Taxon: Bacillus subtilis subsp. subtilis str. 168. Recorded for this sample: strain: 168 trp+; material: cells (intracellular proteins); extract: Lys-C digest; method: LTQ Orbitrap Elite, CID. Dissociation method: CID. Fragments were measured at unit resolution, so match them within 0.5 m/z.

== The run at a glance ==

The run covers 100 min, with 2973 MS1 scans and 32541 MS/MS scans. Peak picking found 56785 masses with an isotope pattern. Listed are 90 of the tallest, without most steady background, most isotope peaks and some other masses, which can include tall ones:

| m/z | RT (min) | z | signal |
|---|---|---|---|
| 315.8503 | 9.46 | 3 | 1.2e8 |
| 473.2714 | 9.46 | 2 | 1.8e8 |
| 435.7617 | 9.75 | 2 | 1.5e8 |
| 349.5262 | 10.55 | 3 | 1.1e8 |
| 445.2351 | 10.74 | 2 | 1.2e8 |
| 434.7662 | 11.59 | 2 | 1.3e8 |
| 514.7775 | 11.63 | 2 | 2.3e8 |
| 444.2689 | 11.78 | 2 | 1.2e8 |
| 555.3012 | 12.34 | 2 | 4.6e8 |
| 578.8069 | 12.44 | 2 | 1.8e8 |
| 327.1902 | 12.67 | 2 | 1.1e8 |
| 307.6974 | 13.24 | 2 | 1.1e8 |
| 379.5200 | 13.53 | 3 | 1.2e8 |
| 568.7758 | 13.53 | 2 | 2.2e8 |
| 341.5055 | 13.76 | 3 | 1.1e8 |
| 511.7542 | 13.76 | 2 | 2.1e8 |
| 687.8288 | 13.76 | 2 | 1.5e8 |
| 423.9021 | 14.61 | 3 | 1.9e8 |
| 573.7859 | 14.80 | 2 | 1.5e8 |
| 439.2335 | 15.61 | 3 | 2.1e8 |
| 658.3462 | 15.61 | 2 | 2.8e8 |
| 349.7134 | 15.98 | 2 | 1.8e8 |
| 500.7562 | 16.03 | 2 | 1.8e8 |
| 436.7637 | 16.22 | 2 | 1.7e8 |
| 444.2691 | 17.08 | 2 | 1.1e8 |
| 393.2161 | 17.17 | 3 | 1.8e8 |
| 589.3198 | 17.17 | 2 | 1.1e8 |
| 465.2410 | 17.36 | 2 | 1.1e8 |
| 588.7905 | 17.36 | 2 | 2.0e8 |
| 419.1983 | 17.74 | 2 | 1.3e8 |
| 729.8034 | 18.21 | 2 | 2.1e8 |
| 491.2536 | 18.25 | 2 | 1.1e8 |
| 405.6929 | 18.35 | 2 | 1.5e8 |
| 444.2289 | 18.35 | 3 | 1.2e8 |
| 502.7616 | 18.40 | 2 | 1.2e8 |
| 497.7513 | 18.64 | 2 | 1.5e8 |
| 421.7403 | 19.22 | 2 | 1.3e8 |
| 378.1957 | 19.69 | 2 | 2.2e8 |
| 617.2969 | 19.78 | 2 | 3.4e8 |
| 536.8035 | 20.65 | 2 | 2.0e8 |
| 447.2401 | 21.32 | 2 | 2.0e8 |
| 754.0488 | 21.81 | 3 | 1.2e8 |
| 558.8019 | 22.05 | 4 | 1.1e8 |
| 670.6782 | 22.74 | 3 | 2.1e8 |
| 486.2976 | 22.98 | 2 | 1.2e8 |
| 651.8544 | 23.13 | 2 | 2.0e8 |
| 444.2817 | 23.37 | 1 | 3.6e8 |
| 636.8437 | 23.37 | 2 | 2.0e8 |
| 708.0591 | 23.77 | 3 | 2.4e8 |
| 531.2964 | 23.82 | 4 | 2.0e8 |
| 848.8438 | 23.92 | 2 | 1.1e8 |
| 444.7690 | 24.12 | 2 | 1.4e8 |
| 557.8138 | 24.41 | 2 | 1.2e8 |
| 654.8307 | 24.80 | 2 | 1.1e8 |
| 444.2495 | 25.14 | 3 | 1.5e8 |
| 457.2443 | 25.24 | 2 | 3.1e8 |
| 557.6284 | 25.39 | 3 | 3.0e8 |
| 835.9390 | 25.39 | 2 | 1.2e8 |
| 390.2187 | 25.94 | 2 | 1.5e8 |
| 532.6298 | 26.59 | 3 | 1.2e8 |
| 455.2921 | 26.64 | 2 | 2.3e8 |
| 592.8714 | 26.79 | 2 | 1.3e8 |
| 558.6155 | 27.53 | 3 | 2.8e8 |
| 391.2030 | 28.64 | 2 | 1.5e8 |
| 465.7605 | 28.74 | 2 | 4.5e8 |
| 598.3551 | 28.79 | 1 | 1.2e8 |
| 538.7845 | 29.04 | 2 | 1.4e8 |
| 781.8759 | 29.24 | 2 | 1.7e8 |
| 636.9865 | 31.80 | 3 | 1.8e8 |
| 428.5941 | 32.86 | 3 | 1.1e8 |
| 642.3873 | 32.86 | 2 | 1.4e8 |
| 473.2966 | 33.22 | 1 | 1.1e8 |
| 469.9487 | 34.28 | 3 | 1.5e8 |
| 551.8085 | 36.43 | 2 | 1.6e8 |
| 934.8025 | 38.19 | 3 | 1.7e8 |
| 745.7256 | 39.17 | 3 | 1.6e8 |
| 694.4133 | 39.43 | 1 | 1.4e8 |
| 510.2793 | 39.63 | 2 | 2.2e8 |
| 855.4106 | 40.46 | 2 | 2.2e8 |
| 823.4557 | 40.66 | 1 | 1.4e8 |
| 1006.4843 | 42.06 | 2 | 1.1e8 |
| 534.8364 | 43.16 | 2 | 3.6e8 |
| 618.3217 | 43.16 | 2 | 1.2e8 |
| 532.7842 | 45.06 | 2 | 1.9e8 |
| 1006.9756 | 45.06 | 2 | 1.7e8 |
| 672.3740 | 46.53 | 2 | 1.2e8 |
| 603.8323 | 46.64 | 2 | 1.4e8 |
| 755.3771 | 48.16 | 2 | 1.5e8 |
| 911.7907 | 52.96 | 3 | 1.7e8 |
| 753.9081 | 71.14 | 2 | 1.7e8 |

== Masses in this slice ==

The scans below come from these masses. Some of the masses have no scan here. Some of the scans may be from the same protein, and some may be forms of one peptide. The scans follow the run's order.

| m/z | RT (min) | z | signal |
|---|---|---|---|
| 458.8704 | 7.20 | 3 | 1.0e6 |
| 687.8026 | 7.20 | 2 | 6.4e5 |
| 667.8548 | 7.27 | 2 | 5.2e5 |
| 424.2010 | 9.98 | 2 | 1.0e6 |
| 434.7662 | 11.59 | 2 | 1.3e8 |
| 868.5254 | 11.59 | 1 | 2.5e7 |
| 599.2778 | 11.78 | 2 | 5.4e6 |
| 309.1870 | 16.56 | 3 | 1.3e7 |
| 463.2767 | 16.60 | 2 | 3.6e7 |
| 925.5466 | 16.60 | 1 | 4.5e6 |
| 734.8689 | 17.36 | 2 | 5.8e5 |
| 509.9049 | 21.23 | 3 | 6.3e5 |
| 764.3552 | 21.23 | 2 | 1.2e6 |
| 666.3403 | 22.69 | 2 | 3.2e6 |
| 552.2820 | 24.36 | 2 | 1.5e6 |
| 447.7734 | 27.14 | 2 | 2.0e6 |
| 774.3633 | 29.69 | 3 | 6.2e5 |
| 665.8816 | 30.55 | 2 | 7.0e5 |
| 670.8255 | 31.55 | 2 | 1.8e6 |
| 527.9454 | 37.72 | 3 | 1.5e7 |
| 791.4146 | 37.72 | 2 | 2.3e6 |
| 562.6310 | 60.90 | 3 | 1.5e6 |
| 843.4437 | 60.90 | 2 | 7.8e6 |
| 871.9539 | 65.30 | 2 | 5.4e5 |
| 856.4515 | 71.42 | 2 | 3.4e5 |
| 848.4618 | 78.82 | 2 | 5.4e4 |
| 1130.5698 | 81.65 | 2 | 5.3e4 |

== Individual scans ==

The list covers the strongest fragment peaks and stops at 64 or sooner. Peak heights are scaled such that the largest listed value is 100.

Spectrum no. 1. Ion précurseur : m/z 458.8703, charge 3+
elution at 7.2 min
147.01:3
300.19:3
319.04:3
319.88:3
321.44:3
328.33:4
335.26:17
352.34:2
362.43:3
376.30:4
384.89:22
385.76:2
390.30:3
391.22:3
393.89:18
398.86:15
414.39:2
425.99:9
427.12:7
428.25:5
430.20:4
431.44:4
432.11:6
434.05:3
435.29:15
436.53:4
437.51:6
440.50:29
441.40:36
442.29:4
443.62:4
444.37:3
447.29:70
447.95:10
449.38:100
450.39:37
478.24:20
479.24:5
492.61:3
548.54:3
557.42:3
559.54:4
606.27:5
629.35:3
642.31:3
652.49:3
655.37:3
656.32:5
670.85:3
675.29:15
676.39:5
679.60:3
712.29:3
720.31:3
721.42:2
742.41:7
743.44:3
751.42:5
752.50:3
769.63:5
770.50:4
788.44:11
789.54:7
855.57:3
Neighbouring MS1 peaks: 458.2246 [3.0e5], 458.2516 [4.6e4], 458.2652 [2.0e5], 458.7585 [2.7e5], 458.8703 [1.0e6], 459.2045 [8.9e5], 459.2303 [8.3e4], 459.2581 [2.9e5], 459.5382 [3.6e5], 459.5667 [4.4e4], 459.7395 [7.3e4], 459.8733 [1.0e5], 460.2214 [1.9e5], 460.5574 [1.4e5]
Peak assignments: y1 = 147.01, b6++ = 384.89, y3 = 391.22, b7++ = 449.38, y4 = 478.24, y4 M+1 = 479.24, y5 = 606.27, b5 = 655.37, y6 = 720.31
Putative peptide: QHIEM[Oxidation]NQSEDK
Assignment confidence: high
Other possibilities: none in contention

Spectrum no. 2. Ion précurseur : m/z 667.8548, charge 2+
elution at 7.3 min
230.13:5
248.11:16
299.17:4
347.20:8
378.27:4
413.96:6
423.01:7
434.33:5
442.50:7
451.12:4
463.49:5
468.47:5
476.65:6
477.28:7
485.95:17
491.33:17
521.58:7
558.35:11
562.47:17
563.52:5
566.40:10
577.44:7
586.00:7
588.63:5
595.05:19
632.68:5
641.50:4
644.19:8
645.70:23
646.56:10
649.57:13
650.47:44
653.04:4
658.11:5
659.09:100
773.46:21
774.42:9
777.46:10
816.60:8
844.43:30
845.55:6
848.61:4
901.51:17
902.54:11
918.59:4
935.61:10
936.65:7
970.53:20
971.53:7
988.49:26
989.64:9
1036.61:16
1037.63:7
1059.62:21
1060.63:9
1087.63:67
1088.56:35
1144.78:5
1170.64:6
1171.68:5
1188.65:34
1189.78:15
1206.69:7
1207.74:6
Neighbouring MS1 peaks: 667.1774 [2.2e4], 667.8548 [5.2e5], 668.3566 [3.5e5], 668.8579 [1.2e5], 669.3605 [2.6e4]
Peak assignments: y2-H2O = 230.13, y2 = 248.11, b3 = 299.17, y3 = 347.20, y4 = 434.33, y10++ = 468.47, y5 = 491.33, b6 = 558.35, y6 = 562.47, y6 M+1 = 563.52, b13++ = 595.05, parent-H2O++ = 659.09, b8 = 773.46, b8 M+1 = 774.42, y8 = 777.46, b9 = 844.43, b9 M+1 = 845.55, y9 = 848.61, b10 = 901.51, b10 M+1 = 902.54, y10-NH3 = 918.59, y10 = 935.61, y10 M+1 = 936.65, b11-H2O = 970.53, b11 = 988.49, b11 M+1 = 989.64, y11 = 1036.61, y11 M+1 = 1037.63, a12 = 1059.62, b12 = 1087.63, b12 M+1 = 1088.56, b13-H2O = 1170.64, b13 = 1188.65, b13 M+1 = 1189.78
Putative peptide: AARTSASQAGSVTK
Assignment confidence: high
Other possibilities: none in contention

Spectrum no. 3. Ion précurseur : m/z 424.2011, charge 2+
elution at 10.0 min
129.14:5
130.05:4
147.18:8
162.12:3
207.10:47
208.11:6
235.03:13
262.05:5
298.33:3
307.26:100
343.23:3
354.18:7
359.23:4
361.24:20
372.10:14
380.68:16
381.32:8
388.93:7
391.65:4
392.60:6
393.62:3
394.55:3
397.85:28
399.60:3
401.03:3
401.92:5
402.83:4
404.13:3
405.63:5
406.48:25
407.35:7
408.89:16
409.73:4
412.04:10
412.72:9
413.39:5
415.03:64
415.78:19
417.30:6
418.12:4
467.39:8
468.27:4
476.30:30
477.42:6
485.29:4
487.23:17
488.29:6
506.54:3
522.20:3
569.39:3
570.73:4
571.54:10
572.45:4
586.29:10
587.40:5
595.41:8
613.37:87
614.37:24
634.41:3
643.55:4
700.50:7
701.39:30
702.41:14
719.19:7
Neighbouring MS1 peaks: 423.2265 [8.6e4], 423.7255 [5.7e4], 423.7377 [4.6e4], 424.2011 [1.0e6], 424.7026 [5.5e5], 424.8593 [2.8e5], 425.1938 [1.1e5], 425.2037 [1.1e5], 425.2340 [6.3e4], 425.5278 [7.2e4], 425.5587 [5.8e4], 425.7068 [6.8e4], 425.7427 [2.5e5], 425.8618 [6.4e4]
Peak assignments: y1-H2O = 129.14, y1 = 147.18, a2 = 207.10, b2 = 235.03, y5++ = 307.26, y3-H2O = 343.23, b3-H2O = 354.18, y3 = 361.24, b3 = 372.10, y6++ = 380.68, parent-H2O++ = 415.03, y4 = 476.30, y4 M+1 = 477.42, b4 = 487.23, b4 M+1 = 488.29, b5 = 586.29, y5-H2O = 595.41, y5 = 613.37, y5 M+1 = 614.37, b6 = 701.39, b6 M+1 = 702.41
Putative peptide: SFHDVDK
Assignment confidence: high
Other possibilities: none in contention

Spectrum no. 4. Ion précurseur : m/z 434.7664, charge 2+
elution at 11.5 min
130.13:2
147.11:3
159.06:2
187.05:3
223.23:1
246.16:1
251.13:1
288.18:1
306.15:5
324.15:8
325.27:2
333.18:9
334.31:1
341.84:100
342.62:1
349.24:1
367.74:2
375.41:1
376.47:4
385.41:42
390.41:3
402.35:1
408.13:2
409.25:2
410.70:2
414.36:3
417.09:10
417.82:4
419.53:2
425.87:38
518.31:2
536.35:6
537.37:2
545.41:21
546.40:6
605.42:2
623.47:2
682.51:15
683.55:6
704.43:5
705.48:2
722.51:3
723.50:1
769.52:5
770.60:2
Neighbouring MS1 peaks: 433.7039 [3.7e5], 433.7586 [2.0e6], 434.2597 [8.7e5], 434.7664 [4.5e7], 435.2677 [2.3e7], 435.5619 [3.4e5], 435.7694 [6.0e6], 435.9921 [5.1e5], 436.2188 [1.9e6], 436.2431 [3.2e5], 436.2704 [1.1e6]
Peak assignments: y1 = 147.11, b2 = 187.05, b3-H2O = 306.15, b3 = 324.15, y3 = 333.18, y6++ = 341.84, y7++ = 385.41, a4 = 409.25, y4-H2O = 414.36, parent-H2O++ = 425.87, b5 = 536.35, b5 M+1 = 537.37, y5 = 545.41, y5 M+1 = 546.40, b6 = 623.47, y6 = 682.51, y6 M+1 = 683.55, b7-H2O = 704.43, b7-H2O M+1 = 705.48, b7 = 722.51, b7 M+1 = 723.50, y7 = 769.52, y7 M+1 = 770.60
Putative peptide: VSHLVSVK
Assignment confidence: high
Other possibilities: none in contention

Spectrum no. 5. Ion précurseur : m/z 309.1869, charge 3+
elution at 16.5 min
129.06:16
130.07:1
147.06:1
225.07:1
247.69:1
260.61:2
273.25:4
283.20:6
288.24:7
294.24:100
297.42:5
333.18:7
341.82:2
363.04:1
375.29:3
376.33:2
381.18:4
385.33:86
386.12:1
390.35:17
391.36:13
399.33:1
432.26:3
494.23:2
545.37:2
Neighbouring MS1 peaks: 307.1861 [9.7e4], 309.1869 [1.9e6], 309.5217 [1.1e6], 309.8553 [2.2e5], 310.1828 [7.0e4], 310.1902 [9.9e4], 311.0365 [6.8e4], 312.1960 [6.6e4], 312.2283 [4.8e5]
Compared with scan 4, this peptide measures about 57.02 Da heavier. Recurring here: scan 4's y3, y5 and y7++. Moved by the same mass: that scan's b3 to 381.18.
Peak assignments: a1 or y1-H2O = 129.06, y5++ = 273.25, b5-H2O++ = 288.24, b5++ = 297.42, y3 = 333.18, b3 = 381.18, y7++ = 385.33, b7++ = 390.35, y4 = 432.26, b4 = 494.23, y5 = 545.37
Putative peptide: [Carbamidomethyl]-VSHLVSVK
Assignment confidence: fairly high
Other possibilities: none in contention

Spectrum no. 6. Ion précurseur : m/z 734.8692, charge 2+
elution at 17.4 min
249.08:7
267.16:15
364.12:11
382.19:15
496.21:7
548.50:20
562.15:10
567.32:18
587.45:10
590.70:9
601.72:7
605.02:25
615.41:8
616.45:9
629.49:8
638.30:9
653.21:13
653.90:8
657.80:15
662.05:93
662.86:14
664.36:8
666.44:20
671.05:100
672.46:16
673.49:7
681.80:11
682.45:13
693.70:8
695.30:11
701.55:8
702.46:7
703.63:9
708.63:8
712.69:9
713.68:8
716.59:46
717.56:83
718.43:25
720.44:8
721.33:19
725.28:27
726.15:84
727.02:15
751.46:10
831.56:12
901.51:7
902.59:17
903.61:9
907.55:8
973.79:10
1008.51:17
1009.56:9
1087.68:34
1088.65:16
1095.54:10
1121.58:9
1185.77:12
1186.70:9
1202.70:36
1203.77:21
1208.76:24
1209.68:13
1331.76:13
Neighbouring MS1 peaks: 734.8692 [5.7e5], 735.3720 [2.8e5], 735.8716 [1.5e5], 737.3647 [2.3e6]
Peak assignments: b2-H2O = 249.08, b2 = 267.16, b3-H2O = 364.12, b3 = 382.19, b4 = 496.21, b10++ = 548.50, b5 = 567.32, y11++ = 601.72, b11++ = 605.02, b6 = 638.30, b12++ = 662.05, y12++ = 666.44, y6-NH3 = 701.55, y6 = 718.43, parent-H2O++ = 726.15, b7 = 751.46, y7 = 831.56, y8 = 902.59, y8 M+1 = 903.61, b8 = 907.55, y10 = 1087.68, y10 M+1 = 1088.65, b10 = 1095.54, y11 = 1202.70, y11 M+1 = 1203.77, b11 = 1208.76, b11 M+1 = 1209.68, y12 = 1331.76
Putative peptide: HEDNAAIRGMINK
Assignment confidence: high
Other possibilities: none in contention

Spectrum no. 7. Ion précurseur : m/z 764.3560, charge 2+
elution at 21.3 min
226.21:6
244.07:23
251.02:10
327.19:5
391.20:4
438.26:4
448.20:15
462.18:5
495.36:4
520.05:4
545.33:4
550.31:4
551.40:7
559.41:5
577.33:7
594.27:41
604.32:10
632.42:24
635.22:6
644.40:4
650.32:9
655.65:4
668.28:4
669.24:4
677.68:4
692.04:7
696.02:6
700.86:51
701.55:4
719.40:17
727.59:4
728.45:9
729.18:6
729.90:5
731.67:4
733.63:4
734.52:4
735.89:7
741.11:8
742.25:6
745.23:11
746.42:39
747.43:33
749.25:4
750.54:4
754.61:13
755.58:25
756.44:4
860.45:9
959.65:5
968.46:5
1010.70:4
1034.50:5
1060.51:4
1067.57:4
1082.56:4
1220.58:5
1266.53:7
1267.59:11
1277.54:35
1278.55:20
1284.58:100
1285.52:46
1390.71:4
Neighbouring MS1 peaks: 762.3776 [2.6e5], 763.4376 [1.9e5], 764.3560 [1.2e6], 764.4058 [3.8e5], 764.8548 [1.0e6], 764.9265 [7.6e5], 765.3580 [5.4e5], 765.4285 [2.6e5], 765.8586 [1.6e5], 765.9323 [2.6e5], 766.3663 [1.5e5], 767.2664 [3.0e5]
Peak assignments: y2-H2O = 226.21, y2 = 244.07, b2 = 251.02, b5-H2O = 551.40, b6-H2O = 650.32, b6 = 668.28, y12++ = 696.02, y6-H2O = 728.45, y6 = 746.42, parent-H2O++ = 755.58, y7 = 860.45, y8 = 959.65, b8 = 968.46, y9 = 1060.51, b9 = 1082.56, y10 = 1220.58, b11-H2O = 1266.53, b11-NH3 = 1267.59, y11 = 1277.54, y11 M+1 = 1278.55, b11 = 1284.58, b11 M+1 = 1285.52, y12 = 1390.71
Putative peptide: HLGC[Carbamidomethyl]TVNWNSDPK
Assignment confidence: high
Other possibilities: none in contention

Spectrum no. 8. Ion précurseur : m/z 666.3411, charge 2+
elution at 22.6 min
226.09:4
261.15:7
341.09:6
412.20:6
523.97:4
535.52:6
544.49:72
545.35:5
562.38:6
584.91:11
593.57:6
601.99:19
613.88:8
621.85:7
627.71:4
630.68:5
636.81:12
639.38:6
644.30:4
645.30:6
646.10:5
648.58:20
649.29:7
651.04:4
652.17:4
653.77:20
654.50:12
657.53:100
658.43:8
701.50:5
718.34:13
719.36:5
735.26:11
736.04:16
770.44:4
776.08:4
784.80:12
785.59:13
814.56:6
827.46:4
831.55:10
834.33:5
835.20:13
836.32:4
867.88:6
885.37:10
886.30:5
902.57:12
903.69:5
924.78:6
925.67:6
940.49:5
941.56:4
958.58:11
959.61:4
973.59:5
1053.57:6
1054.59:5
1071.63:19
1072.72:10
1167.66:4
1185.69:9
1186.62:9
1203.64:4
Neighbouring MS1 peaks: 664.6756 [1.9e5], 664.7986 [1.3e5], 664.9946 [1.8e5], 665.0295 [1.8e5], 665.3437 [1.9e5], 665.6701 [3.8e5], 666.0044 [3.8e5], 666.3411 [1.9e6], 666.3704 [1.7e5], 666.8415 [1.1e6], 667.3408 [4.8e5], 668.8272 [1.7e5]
Compared with scan 6, this peptide measures about 137.06 Da lighter. The peaks in common include that scan's y6, y7, y8 and y11++. Shifted by that mass: scan 6's b8 to 770.44 (b7 here), b10 to 958.58 (b9 here), b11 to 1071.63 (b10 here).
Peak assignments: y2 = 261.15, b3-H2O = 341.09, b4-H2O = 412.20, y10++ = 544.49, y5 = 562.38, y11++ = 601.99, parent-H2O++ = 657.53, y6-NH3 = 701.50, y6 = 718.34, y6 M+1 = 719.36, b7 = 770.44, y7-NH3 = 814.56, b8 = 827.46, y7 = 831.55, y8 = 902.57, y8 M+1 = 903.69, b9-H2O = 940.49, b9 = 958.58, b9 M+1 = 959.61, y9 = 973.59, b10-H2O = 1053.57, b10 = 1071.63, b10 M+1 = 1072.72, b11-H2O = 1167.66, b11 = 1185.69
Putative peptide: EDNAAIRGMINK
Assignment confidence: high
Other possibilities: none in contention

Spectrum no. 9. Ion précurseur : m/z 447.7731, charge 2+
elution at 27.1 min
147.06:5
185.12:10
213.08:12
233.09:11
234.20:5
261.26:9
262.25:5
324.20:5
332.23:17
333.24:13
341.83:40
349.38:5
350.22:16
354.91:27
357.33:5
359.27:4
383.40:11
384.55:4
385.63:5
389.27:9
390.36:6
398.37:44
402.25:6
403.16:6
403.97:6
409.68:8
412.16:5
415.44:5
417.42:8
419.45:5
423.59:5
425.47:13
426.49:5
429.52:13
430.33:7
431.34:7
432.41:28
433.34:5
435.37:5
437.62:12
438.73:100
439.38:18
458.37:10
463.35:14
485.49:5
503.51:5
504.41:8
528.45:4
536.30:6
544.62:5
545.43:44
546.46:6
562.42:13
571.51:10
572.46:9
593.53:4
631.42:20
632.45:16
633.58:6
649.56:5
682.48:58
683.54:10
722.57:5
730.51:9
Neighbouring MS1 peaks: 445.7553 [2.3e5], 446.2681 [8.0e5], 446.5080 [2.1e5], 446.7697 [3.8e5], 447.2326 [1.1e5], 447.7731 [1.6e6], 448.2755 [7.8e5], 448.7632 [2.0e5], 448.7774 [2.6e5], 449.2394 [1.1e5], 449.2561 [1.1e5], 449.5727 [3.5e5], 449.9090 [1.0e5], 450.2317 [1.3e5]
Against scan 4, the neutral mass is about 26.01 Da heavier. Shared peaks include that scan's y3, y5, y6 and y6++. Shifted by that mass: that scan's b2 to 213.08, b3 to 350.22, b5 to 562.42, b6 to 649.56.
Peak assignments: a2 = 185.12, b2 = 213.08, b3-H2O = 332.23, y3 = 333.24, y6++ = 341.83, b3 = 350.22, y4 = 432.41, y4 M+1 = 433.34, a4 = 435.37, parent-H2O++ = 438.73, b4 = 463.35, y5-NH3 = 528.45, y5 = 545.43, y5 M+1 = 546.46, b5 = 562.42, b6-H2O = 631.42, b6 = 649.56, y6 = 682.48, y6 M+1 = 683.54, b7-H2O = 730.51
Putative peptide: [Delta:H(2)C(2)]-VSHLVSVK
Assignment confidence: medium
Other possibilities: none in contention

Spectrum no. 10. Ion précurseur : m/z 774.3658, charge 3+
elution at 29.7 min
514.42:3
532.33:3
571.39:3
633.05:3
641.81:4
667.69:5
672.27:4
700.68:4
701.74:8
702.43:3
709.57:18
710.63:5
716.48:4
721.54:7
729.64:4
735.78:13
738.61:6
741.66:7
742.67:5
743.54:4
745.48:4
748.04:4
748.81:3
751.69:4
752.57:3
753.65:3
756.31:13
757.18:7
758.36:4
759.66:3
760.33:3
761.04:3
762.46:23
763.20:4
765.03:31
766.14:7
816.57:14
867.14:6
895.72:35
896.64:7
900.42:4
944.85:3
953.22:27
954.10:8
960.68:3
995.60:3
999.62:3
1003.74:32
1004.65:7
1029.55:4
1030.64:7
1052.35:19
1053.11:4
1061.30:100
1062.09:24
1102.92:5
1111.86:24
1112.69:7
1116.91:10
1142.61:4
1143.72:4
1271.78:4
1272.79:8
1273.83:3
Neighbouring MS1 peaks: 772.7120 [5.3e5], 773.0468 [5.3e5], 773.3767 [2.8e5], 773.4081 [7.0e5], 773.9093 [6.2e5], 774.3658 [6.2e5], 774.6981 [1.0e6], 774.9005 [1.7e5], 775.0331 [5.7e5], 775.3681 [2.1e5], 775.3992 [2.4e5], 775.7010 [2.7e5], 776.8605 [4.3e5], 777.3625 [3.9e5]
Peak assignments: b5 = 532.33, b13++ = 709.57, y12++ = 716.48, y14++ = 816.57, y16++ = 895.72, y17++ = 953.22, y18++ = 1003.74, y19-H2O++ or y19-NH3++ = 1052.35, y19++ = 1061.30, y20++ = 1111.86
Putative peptide: VTDTDGTVTSYDYDSEGRLVK
Assignment confidence: fairly high
Other possibilities: none in contention

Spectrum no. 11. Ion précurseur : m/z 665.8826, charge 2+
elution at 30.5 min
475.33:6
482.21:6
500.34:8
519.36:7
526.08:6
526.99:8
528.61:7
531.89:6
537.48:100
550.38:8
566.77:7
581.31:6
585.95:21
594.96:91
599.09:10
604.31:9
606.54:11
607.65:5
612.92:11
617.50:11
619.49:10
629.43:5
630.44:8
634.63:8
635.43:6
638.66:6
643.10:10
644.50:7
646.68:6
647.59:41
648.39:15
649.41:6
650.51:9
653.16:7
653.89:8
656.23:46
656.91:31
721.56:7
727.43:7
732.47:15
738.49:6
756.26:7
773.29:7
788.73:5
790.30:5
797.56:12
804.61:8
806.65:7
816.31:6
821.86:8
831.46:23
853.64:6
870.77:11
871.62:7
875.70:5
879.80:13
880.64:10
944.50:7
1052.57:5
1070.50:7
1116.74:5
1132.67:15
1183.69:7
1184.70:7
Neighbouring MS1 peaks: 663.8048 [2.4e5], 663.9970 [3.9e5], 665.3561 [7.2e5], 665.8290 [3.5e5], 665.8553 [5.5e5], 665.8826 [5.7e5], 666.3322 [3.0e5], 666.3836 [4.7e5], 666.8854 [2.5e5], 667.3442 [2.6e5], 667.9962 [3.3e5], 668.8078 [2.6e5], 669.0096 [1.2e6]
Peak assignments: b5-H2O = 482.21, b5 = 500.34, y10++ = 566.77, b6-H2O = 581.31, y5 = 604.31, parent-H2O++ = 656.91, b7 = 727.43, y6 = 732.47, y7 = 831.46, y8 = 944.50, y10 = 1132.67, b11 = 1184.70
Putative peptide: VVSTLVQDQLTK
Assignment confidence: high
Other possibilities: none in contention

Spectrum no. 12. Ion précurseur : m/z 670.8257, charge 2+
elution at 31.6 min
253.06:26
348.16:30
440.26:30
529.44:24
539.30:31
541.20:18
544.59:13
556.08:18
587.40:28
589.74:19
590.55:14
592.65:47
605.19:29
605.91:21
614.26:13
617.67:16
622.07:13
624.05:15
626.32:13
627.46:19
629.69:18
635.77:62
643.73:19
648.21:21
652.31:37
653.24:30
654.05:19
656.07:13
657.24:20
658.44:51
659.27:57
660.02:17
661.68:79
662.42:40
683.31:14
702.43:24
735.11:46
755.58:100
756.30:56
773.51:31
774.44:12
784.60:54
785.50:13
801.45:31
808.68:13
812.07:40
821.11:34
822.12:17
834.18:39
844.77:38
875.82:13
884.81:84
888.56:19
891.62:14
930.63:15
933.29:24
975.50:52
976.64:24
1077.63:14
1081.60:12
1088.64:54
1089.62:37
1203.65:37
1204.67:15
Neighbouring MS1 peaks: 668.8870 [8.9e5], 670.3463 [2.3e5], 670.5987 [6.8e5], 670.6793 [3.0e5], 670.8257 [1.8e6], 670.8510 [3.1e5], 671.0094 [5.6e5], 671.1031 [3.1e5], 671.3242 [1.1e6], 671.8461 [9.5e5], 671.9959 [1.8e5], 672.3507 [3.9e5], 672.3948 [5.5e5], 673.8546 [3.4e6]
Peak assignments: b2 = 253.06, b3-H2O = 348.16, y4 = 529.44, y5 = 658.44, parent-H2O++ = 661.68, b6 = 683.31, y6 = 773.51, y6 M+1 = 774.44, y7 = 888.56, y8 = 975.50, y8 M+1 = 976.64, b9 = 1081.60, y9 = 1088.64, y9 M+1 = 1089.62, y10 = 1203.65, y10 M+1 = 1204.67
Putative peptide: HDLSDDELRQL
Assignment confidence: high
Other possibilities: none in contention

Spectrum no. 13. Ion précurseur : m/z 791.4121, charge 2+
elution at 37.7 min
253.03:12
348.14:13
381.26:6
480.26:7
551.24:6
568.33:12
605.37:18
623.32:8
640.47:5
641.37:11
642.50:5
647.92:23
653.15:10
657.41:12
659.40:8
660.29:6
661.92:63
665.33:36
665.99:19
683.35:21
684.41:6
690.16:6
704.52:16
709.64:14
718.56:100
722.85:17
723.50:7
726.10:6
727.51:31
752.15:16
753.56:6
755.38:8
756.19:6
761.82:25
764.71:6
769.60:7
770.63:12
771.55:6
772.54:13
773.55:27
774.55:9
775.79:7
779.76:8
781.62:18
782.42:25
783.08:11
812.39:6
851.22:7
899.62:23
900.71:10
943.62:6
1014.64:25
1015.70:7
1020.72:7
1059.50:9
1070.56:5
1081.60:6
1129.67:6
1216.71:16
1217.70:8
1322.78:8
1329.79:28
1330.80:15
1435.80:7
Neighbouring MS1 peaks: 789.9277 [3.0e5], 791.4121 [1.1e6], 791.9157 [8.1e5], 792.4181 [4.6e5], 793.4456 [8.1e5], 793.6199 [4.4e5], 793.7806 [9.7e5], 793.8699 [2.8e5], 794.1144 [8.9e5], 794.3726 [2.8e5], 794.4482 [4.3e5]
Against scan 12, the neutral mass is about 241.17 Da heavier. Shared peaks include that scan's b2, b6 and b9. Shifted by that mass: scan 12's y4 to 770.63 (y6 here), y5 to 899.62 (y7 here), y6 to 1014.64 (y8 here), y7 to 1129.67 (y9 here), y8 to 1216.71 (y10 here).
Peak assignments: b2 = 253.03, b3-H2O = 348.14, b5-NH3 = 551.24, b5 = 568.33, b10++ = 605.37, y5-NH3 = 640.47, y5 = 657.41, b11++ = 661.92, b6-H2O or y11++ = 665.33, b6 = 683.35, b6 M+1 = 684.41, b12++ = 718.56, y12++ = 722.85, y6-NH3 = 753.56, y6 = 770.63, y6 M+1 = 771.55, parent-H2O++ = 782.42, b7 = 812.39, y7 = 899.62, y7 M+1 = 900.71, y8 = 1014.64, y8 M+1 = 1015.70, b9 = 1081.60, y9 = 1129.67, y10 = 1216.71, y10 M+1 = 1217.70, b11 = 1322.78, y11 = 1329.79, y11 M+1 = 1330.80, b12 = 1435.80
Putative peptide: HDLSDDELRQLLK
Assignment confidence: high
Other possibilities: none in contention

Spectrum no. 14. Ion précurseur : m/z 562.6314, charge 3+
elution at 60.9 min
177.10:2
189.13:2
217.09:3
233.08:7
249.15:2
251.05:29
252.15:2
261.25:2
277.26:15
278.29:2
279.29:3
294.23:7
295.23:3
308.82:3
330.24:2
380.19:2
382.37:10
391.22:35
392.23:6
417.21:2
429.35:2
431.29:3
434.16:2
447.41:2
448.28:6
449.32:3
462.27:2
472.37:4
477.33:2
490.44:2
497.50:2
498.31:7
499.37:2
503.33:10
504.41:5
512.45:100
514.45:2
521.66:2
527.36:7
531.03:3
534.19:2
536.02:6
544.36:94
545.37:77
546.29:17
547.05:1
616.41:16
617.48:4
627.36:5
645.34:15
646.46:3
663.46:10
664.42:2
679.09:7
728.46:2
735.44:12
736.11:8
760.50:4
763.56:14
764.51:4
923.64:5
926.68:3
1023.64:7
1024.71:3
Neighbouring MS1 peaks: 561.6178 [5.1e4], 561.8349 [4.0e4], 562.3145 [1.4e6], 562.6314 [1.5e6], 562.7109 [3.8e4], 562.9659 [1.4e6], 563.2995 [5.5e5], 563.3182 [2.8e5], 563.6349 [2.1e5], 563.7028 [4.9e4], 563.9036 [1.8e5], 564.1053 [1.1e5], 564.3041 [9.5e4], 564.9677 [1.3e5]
Peak assignments: a2 = 189.13, b2 = 217.09, b3 = 330.24, y6++ = 382.37, b8++ = 462.27, b4 = 477.33, y4 = 503.33, y8++ = 512.45, b9++ = 536.02, y5 = 616.41, y5 M+1 = 617.48, b6-H2O = 645.34, b6-H2O M+1 = 646.46, b6 = 663.46, b6 M+1 = 664.42, y11++ = 679.09, y12++ = 735.44, b7 = 760.50, y6 = 763.56, y6 M+1 = 764.51, b8 = 923.64, y7 = 926.68, y8 = 1023.64, y8 M+1 = 1024.71
Putative peptide: SELFSVPYFIENLK
Assignment confidence: high
Other possibilities: none in contention

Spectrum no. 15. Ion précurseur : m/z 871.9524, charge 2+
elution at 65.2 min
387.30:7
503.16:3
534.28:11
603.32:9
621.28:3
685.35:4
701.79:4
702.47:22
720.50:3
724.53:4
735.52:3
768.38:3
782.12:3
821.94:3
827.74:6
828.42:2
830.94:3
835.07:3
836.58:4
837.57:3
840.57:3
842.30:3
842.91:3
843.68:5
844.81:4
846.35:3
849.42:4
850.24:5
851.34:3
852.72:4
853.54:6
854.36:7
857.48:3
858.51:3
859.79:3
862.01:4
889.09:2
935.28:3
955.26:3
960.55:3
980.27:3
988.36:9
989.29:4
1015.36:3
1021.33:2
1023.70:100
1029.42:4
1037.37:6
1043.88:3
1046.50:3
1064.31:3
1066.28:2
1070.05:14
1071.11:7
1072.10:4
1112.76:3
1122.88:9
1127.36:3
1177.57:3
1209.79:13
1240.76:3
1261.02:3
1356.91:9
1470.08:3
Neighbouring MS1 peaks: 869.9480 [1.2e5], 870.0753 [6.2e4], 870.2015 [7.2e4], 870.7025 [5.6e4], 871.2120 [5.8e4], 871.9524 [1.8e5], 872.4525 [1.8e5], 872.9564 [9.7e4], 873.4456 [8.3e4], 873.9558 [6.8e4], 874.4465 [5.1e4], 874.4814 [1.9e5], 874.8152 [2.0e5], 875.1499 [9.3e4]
Peak assignments: b3 = 387.30, b4 = 534.28, b5-H2O = 603.32, b6-H2O = 702.47, b6 = 720.50, y12++ = 735.52, y8 = 1023.70, y9 = 1122.88, y10 = 1209.79, b10 = 1240.76, y11 = 1356.91
Putative peptide: SE[Carbamidomethyl]LFSVPYFIENLK
Assignment confidence: low
Other possibilities: [Carbamidomethyl]-SELFSVPYFIENLK [very low]

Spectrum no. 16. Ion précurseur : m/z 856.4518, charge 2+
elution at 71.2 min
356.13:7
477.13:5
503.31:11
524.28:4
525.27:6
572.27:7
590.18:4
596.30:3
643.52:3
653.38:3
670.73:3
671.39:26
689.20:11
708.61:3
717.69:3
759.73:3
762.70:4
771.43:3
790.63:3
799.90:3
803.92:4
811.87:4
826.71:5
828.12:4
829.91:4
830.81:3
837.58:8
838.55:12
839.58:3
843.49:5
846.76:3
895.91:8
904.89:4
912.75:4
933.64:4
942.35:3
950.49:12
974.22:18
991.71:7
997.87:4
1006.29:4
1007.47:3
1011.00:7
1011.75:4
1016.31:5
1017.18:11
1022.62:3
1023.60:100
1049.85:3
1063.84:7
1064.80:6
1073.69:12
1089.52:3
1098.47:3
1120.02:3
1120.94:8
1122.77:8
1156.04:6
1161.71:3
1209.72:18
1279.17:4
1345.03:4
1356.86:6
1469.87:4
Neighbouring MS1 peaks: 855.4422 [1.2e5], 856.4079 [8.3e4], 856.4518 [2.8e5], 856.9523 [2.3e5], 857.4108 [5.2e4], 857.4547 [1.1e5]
Peak assignments: b4 or y4 = 503.31, b5-H2O = 572.27, b6-H2O = 671.39, y8 = 1023.60, y9 = 1122.77, y10 or b10 = 1209.72, y11 = 1356.86, y12 = 1469.87
Putative peptide: [Delta:H(2)C(2)]-SELFSVPYFIENLK
Assignment confidence: fairly high
Other possibilities: none in contention

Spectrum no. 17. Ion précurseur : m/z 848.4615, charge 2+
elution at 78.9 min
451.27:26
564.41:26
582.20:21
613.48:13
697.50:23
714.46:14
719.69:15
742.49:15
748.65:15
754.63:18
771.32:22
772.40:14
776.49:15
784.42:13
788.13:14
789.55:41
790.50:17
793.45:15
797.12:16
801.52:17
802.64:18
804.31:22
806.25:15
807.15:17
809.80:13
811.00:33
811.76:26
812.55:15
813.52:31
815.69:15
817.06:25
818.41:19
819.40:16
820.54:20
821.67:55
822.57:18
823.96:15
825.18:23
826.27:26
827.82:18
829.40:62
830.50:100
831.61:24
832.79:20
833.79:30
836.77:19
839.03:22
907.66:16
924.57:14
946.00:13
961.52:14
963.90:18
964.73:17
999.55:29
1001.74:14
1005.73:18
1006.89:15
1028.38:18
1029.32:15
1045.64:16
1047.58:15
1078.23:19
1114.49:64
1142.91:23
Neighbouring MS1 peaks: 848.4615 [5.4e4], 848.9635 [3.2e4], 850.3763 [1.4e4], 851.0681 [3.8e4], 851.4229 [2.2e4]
Peak assignments: b4-H2O = 451.27, b5-H2O = 564.41, b5 = 582.20, b6 = 697.50, b7-H2O = 776.49, y8 = 789.55, y8 M+1 = 790.50, b8 = 907.66, y10 = 999.55, b10-H2O = 1047.58, y11 = 1114.49
Putative peptide: [Delta:H(2)C(2)]-IDITIDPIGTLSNQIG
Assignment confidence: very low
Other possibilities: none in contention

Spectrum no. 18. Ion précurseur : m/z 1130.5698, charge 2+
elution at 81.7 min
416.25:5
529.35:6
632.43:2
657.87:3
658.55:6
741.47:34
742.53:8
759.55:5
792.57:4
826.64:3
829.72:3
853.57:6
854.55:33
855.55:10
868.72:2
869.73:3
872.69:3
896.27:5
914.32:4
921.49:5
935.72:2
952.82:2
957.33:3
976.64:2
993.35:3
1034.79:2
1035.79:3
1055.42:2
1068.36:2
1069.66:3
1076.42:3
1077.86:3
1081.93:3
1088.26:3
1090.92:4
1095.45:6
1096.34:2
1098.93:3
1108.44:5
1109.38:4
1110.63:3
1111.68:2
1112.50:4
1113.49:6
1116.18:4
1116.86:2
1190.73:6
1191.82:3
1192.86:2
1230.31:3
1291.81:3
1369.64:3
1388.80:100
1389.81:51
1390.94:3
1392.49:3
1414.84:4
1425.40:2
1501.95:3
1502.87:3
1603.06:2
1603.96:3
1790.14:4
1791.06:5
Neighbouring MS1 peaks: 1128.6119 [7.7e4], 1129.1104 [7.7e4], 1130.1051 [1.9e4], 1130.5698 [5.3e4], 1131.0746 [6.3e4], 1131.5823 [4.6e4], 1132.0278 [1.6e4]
Peak assignments: b3 = 416.25, b4 = 529.35, y6 = 632.43, b5 = 658.55, b6-H2O = 741.47, b6-H2O M+1 = 742.53, b6 = 759.55, y7 = 792.57, b7-H2O = 854.55, b7-H2O M+1 = 855.55, b7 = 872.69, y8 = 921.49, b10 = 1113.49, y12 = 1291.81, y13 = 1388.80, y13 M+1 = 1389.81, y14 = 1501.95, y14 M+1 = 1502.87, y15 = 1603.06, y15 M+1 = 1603.96
Putative peptide: [Delta:H(2)C(2)]-LFELETIPGSLIEC[Carbamidomethyl]IAEGDK
Assignment confidence: fairly high
Other possibilities: none in contention

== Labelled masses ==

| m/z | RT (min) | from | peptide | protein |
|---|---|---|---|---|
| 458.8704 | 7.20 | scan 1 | QHIEM[Oxidation]NQSEDK | yvfG |
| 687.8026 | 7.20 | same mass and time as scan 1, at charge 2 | QHIEM[Oxidation]NQSEDK | yvfG |
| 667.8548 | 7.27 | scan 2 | AARTSASQAGSVTK | wapA |
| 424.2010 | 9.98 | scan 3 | SFHDVDK | glnR |
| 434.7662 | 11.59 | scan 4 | VSHLVSVK | rpmD |
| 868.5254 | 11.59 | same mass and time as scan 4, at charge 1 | VSHLVSVK | rpmD |
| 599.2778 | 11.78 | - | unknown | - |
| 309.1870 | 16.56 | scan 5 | [Carbamidomethyl]-VSHLVSVK | rpmD |
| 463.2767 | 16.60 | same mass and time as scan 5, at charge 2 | [Carbamidomethyl]-VSHLVSVK | rpmD |
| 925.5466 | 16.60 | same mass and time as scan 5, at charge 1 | [Carbamidomethyl]-VSHLVSVK | rpmD |
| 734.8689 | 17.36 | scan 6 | HEDNAAIRGMINK | rpmD |
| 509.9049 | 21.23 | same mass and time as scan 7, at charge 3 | HLGC[Carbamidomethyl]TVNWNSDPK | qcrA |
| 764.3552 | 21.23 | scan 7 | HLGC[Carbamidomethyl]TVNWNSDPK | qcrA |
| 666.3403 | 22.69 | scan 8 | EDNAAIRGMINK | rpmD |
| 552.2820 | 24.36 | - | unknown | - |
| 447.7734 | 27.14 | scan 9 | [Delta:H(2)C(2)]-VSHLVSVK (uncertain) | rpmD, if the peptide is right |
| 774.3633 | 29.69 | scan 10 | VTDTDGTVTSYDYDSEGRLVK | wapA |
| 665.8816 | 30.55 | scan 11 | VVSTLVQDQLTK | yvfG |
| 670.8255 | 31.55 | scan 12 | HDLSDDELRQL | glnR |
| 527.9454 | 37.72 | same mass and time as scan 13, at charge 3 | HDLSDDELRQLLK | glnR |
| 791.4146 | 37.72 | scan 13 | HDLSDDELRQLLK | glnR |
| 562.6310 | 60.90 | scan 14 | SELFSVPYFIENLK | yvfG |
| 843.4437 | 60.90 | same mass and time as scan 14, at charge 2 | SELFSVPYFIENLK | yvfG |
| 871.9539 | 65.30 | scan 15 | SE[Carbamidomethyl]LFSVPYFIENLK (only a guess) | yvfG, if the peptide is right |
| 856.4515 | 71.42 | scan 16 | [Delta:H(2)C(2)]-SELFSVPYFIENLK | yvfG |
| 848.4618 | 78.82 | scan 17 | [Delta:H(2)C(2)]-IDITIDPIGTLSNQIG (only a guess) | yisK, if the peptide is right |
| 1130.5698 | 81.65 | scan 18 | [Delta:H(2)C(2)]-LFELETIPGSLIEC[Carbamidomethyl]IAEGDK | yisK |

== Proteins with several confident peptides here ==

- Scans 1, 11, 14 and 16: 3 peptides of Uncharacterized protein YvfG (yvfG, P71066). These scans cover residues 2-26 and 37-48 of its 72 residues. Scan 15 may belong here too.
- Scans 2 and 10: 2 peptides of tRNA nuclease WapA (wapA, Q07833). These scans cover residues 1082-1102 and 1491-1504 of its 2334 residues.
- Scans 3, 12 and 13: 3 peptides of HTH-type transcriptional regulator GlnR (glnR, P37582). These scans cover residues 50-56 and 98-110 of its 135 residues.
- Scans 4, 5, 6 and 8: 3 peptides of Large ribosomal subunit protein uL30 (rpmD, P19947). These scans cover residues 37-57 of its 59 residues. Scan 9 may belong here too.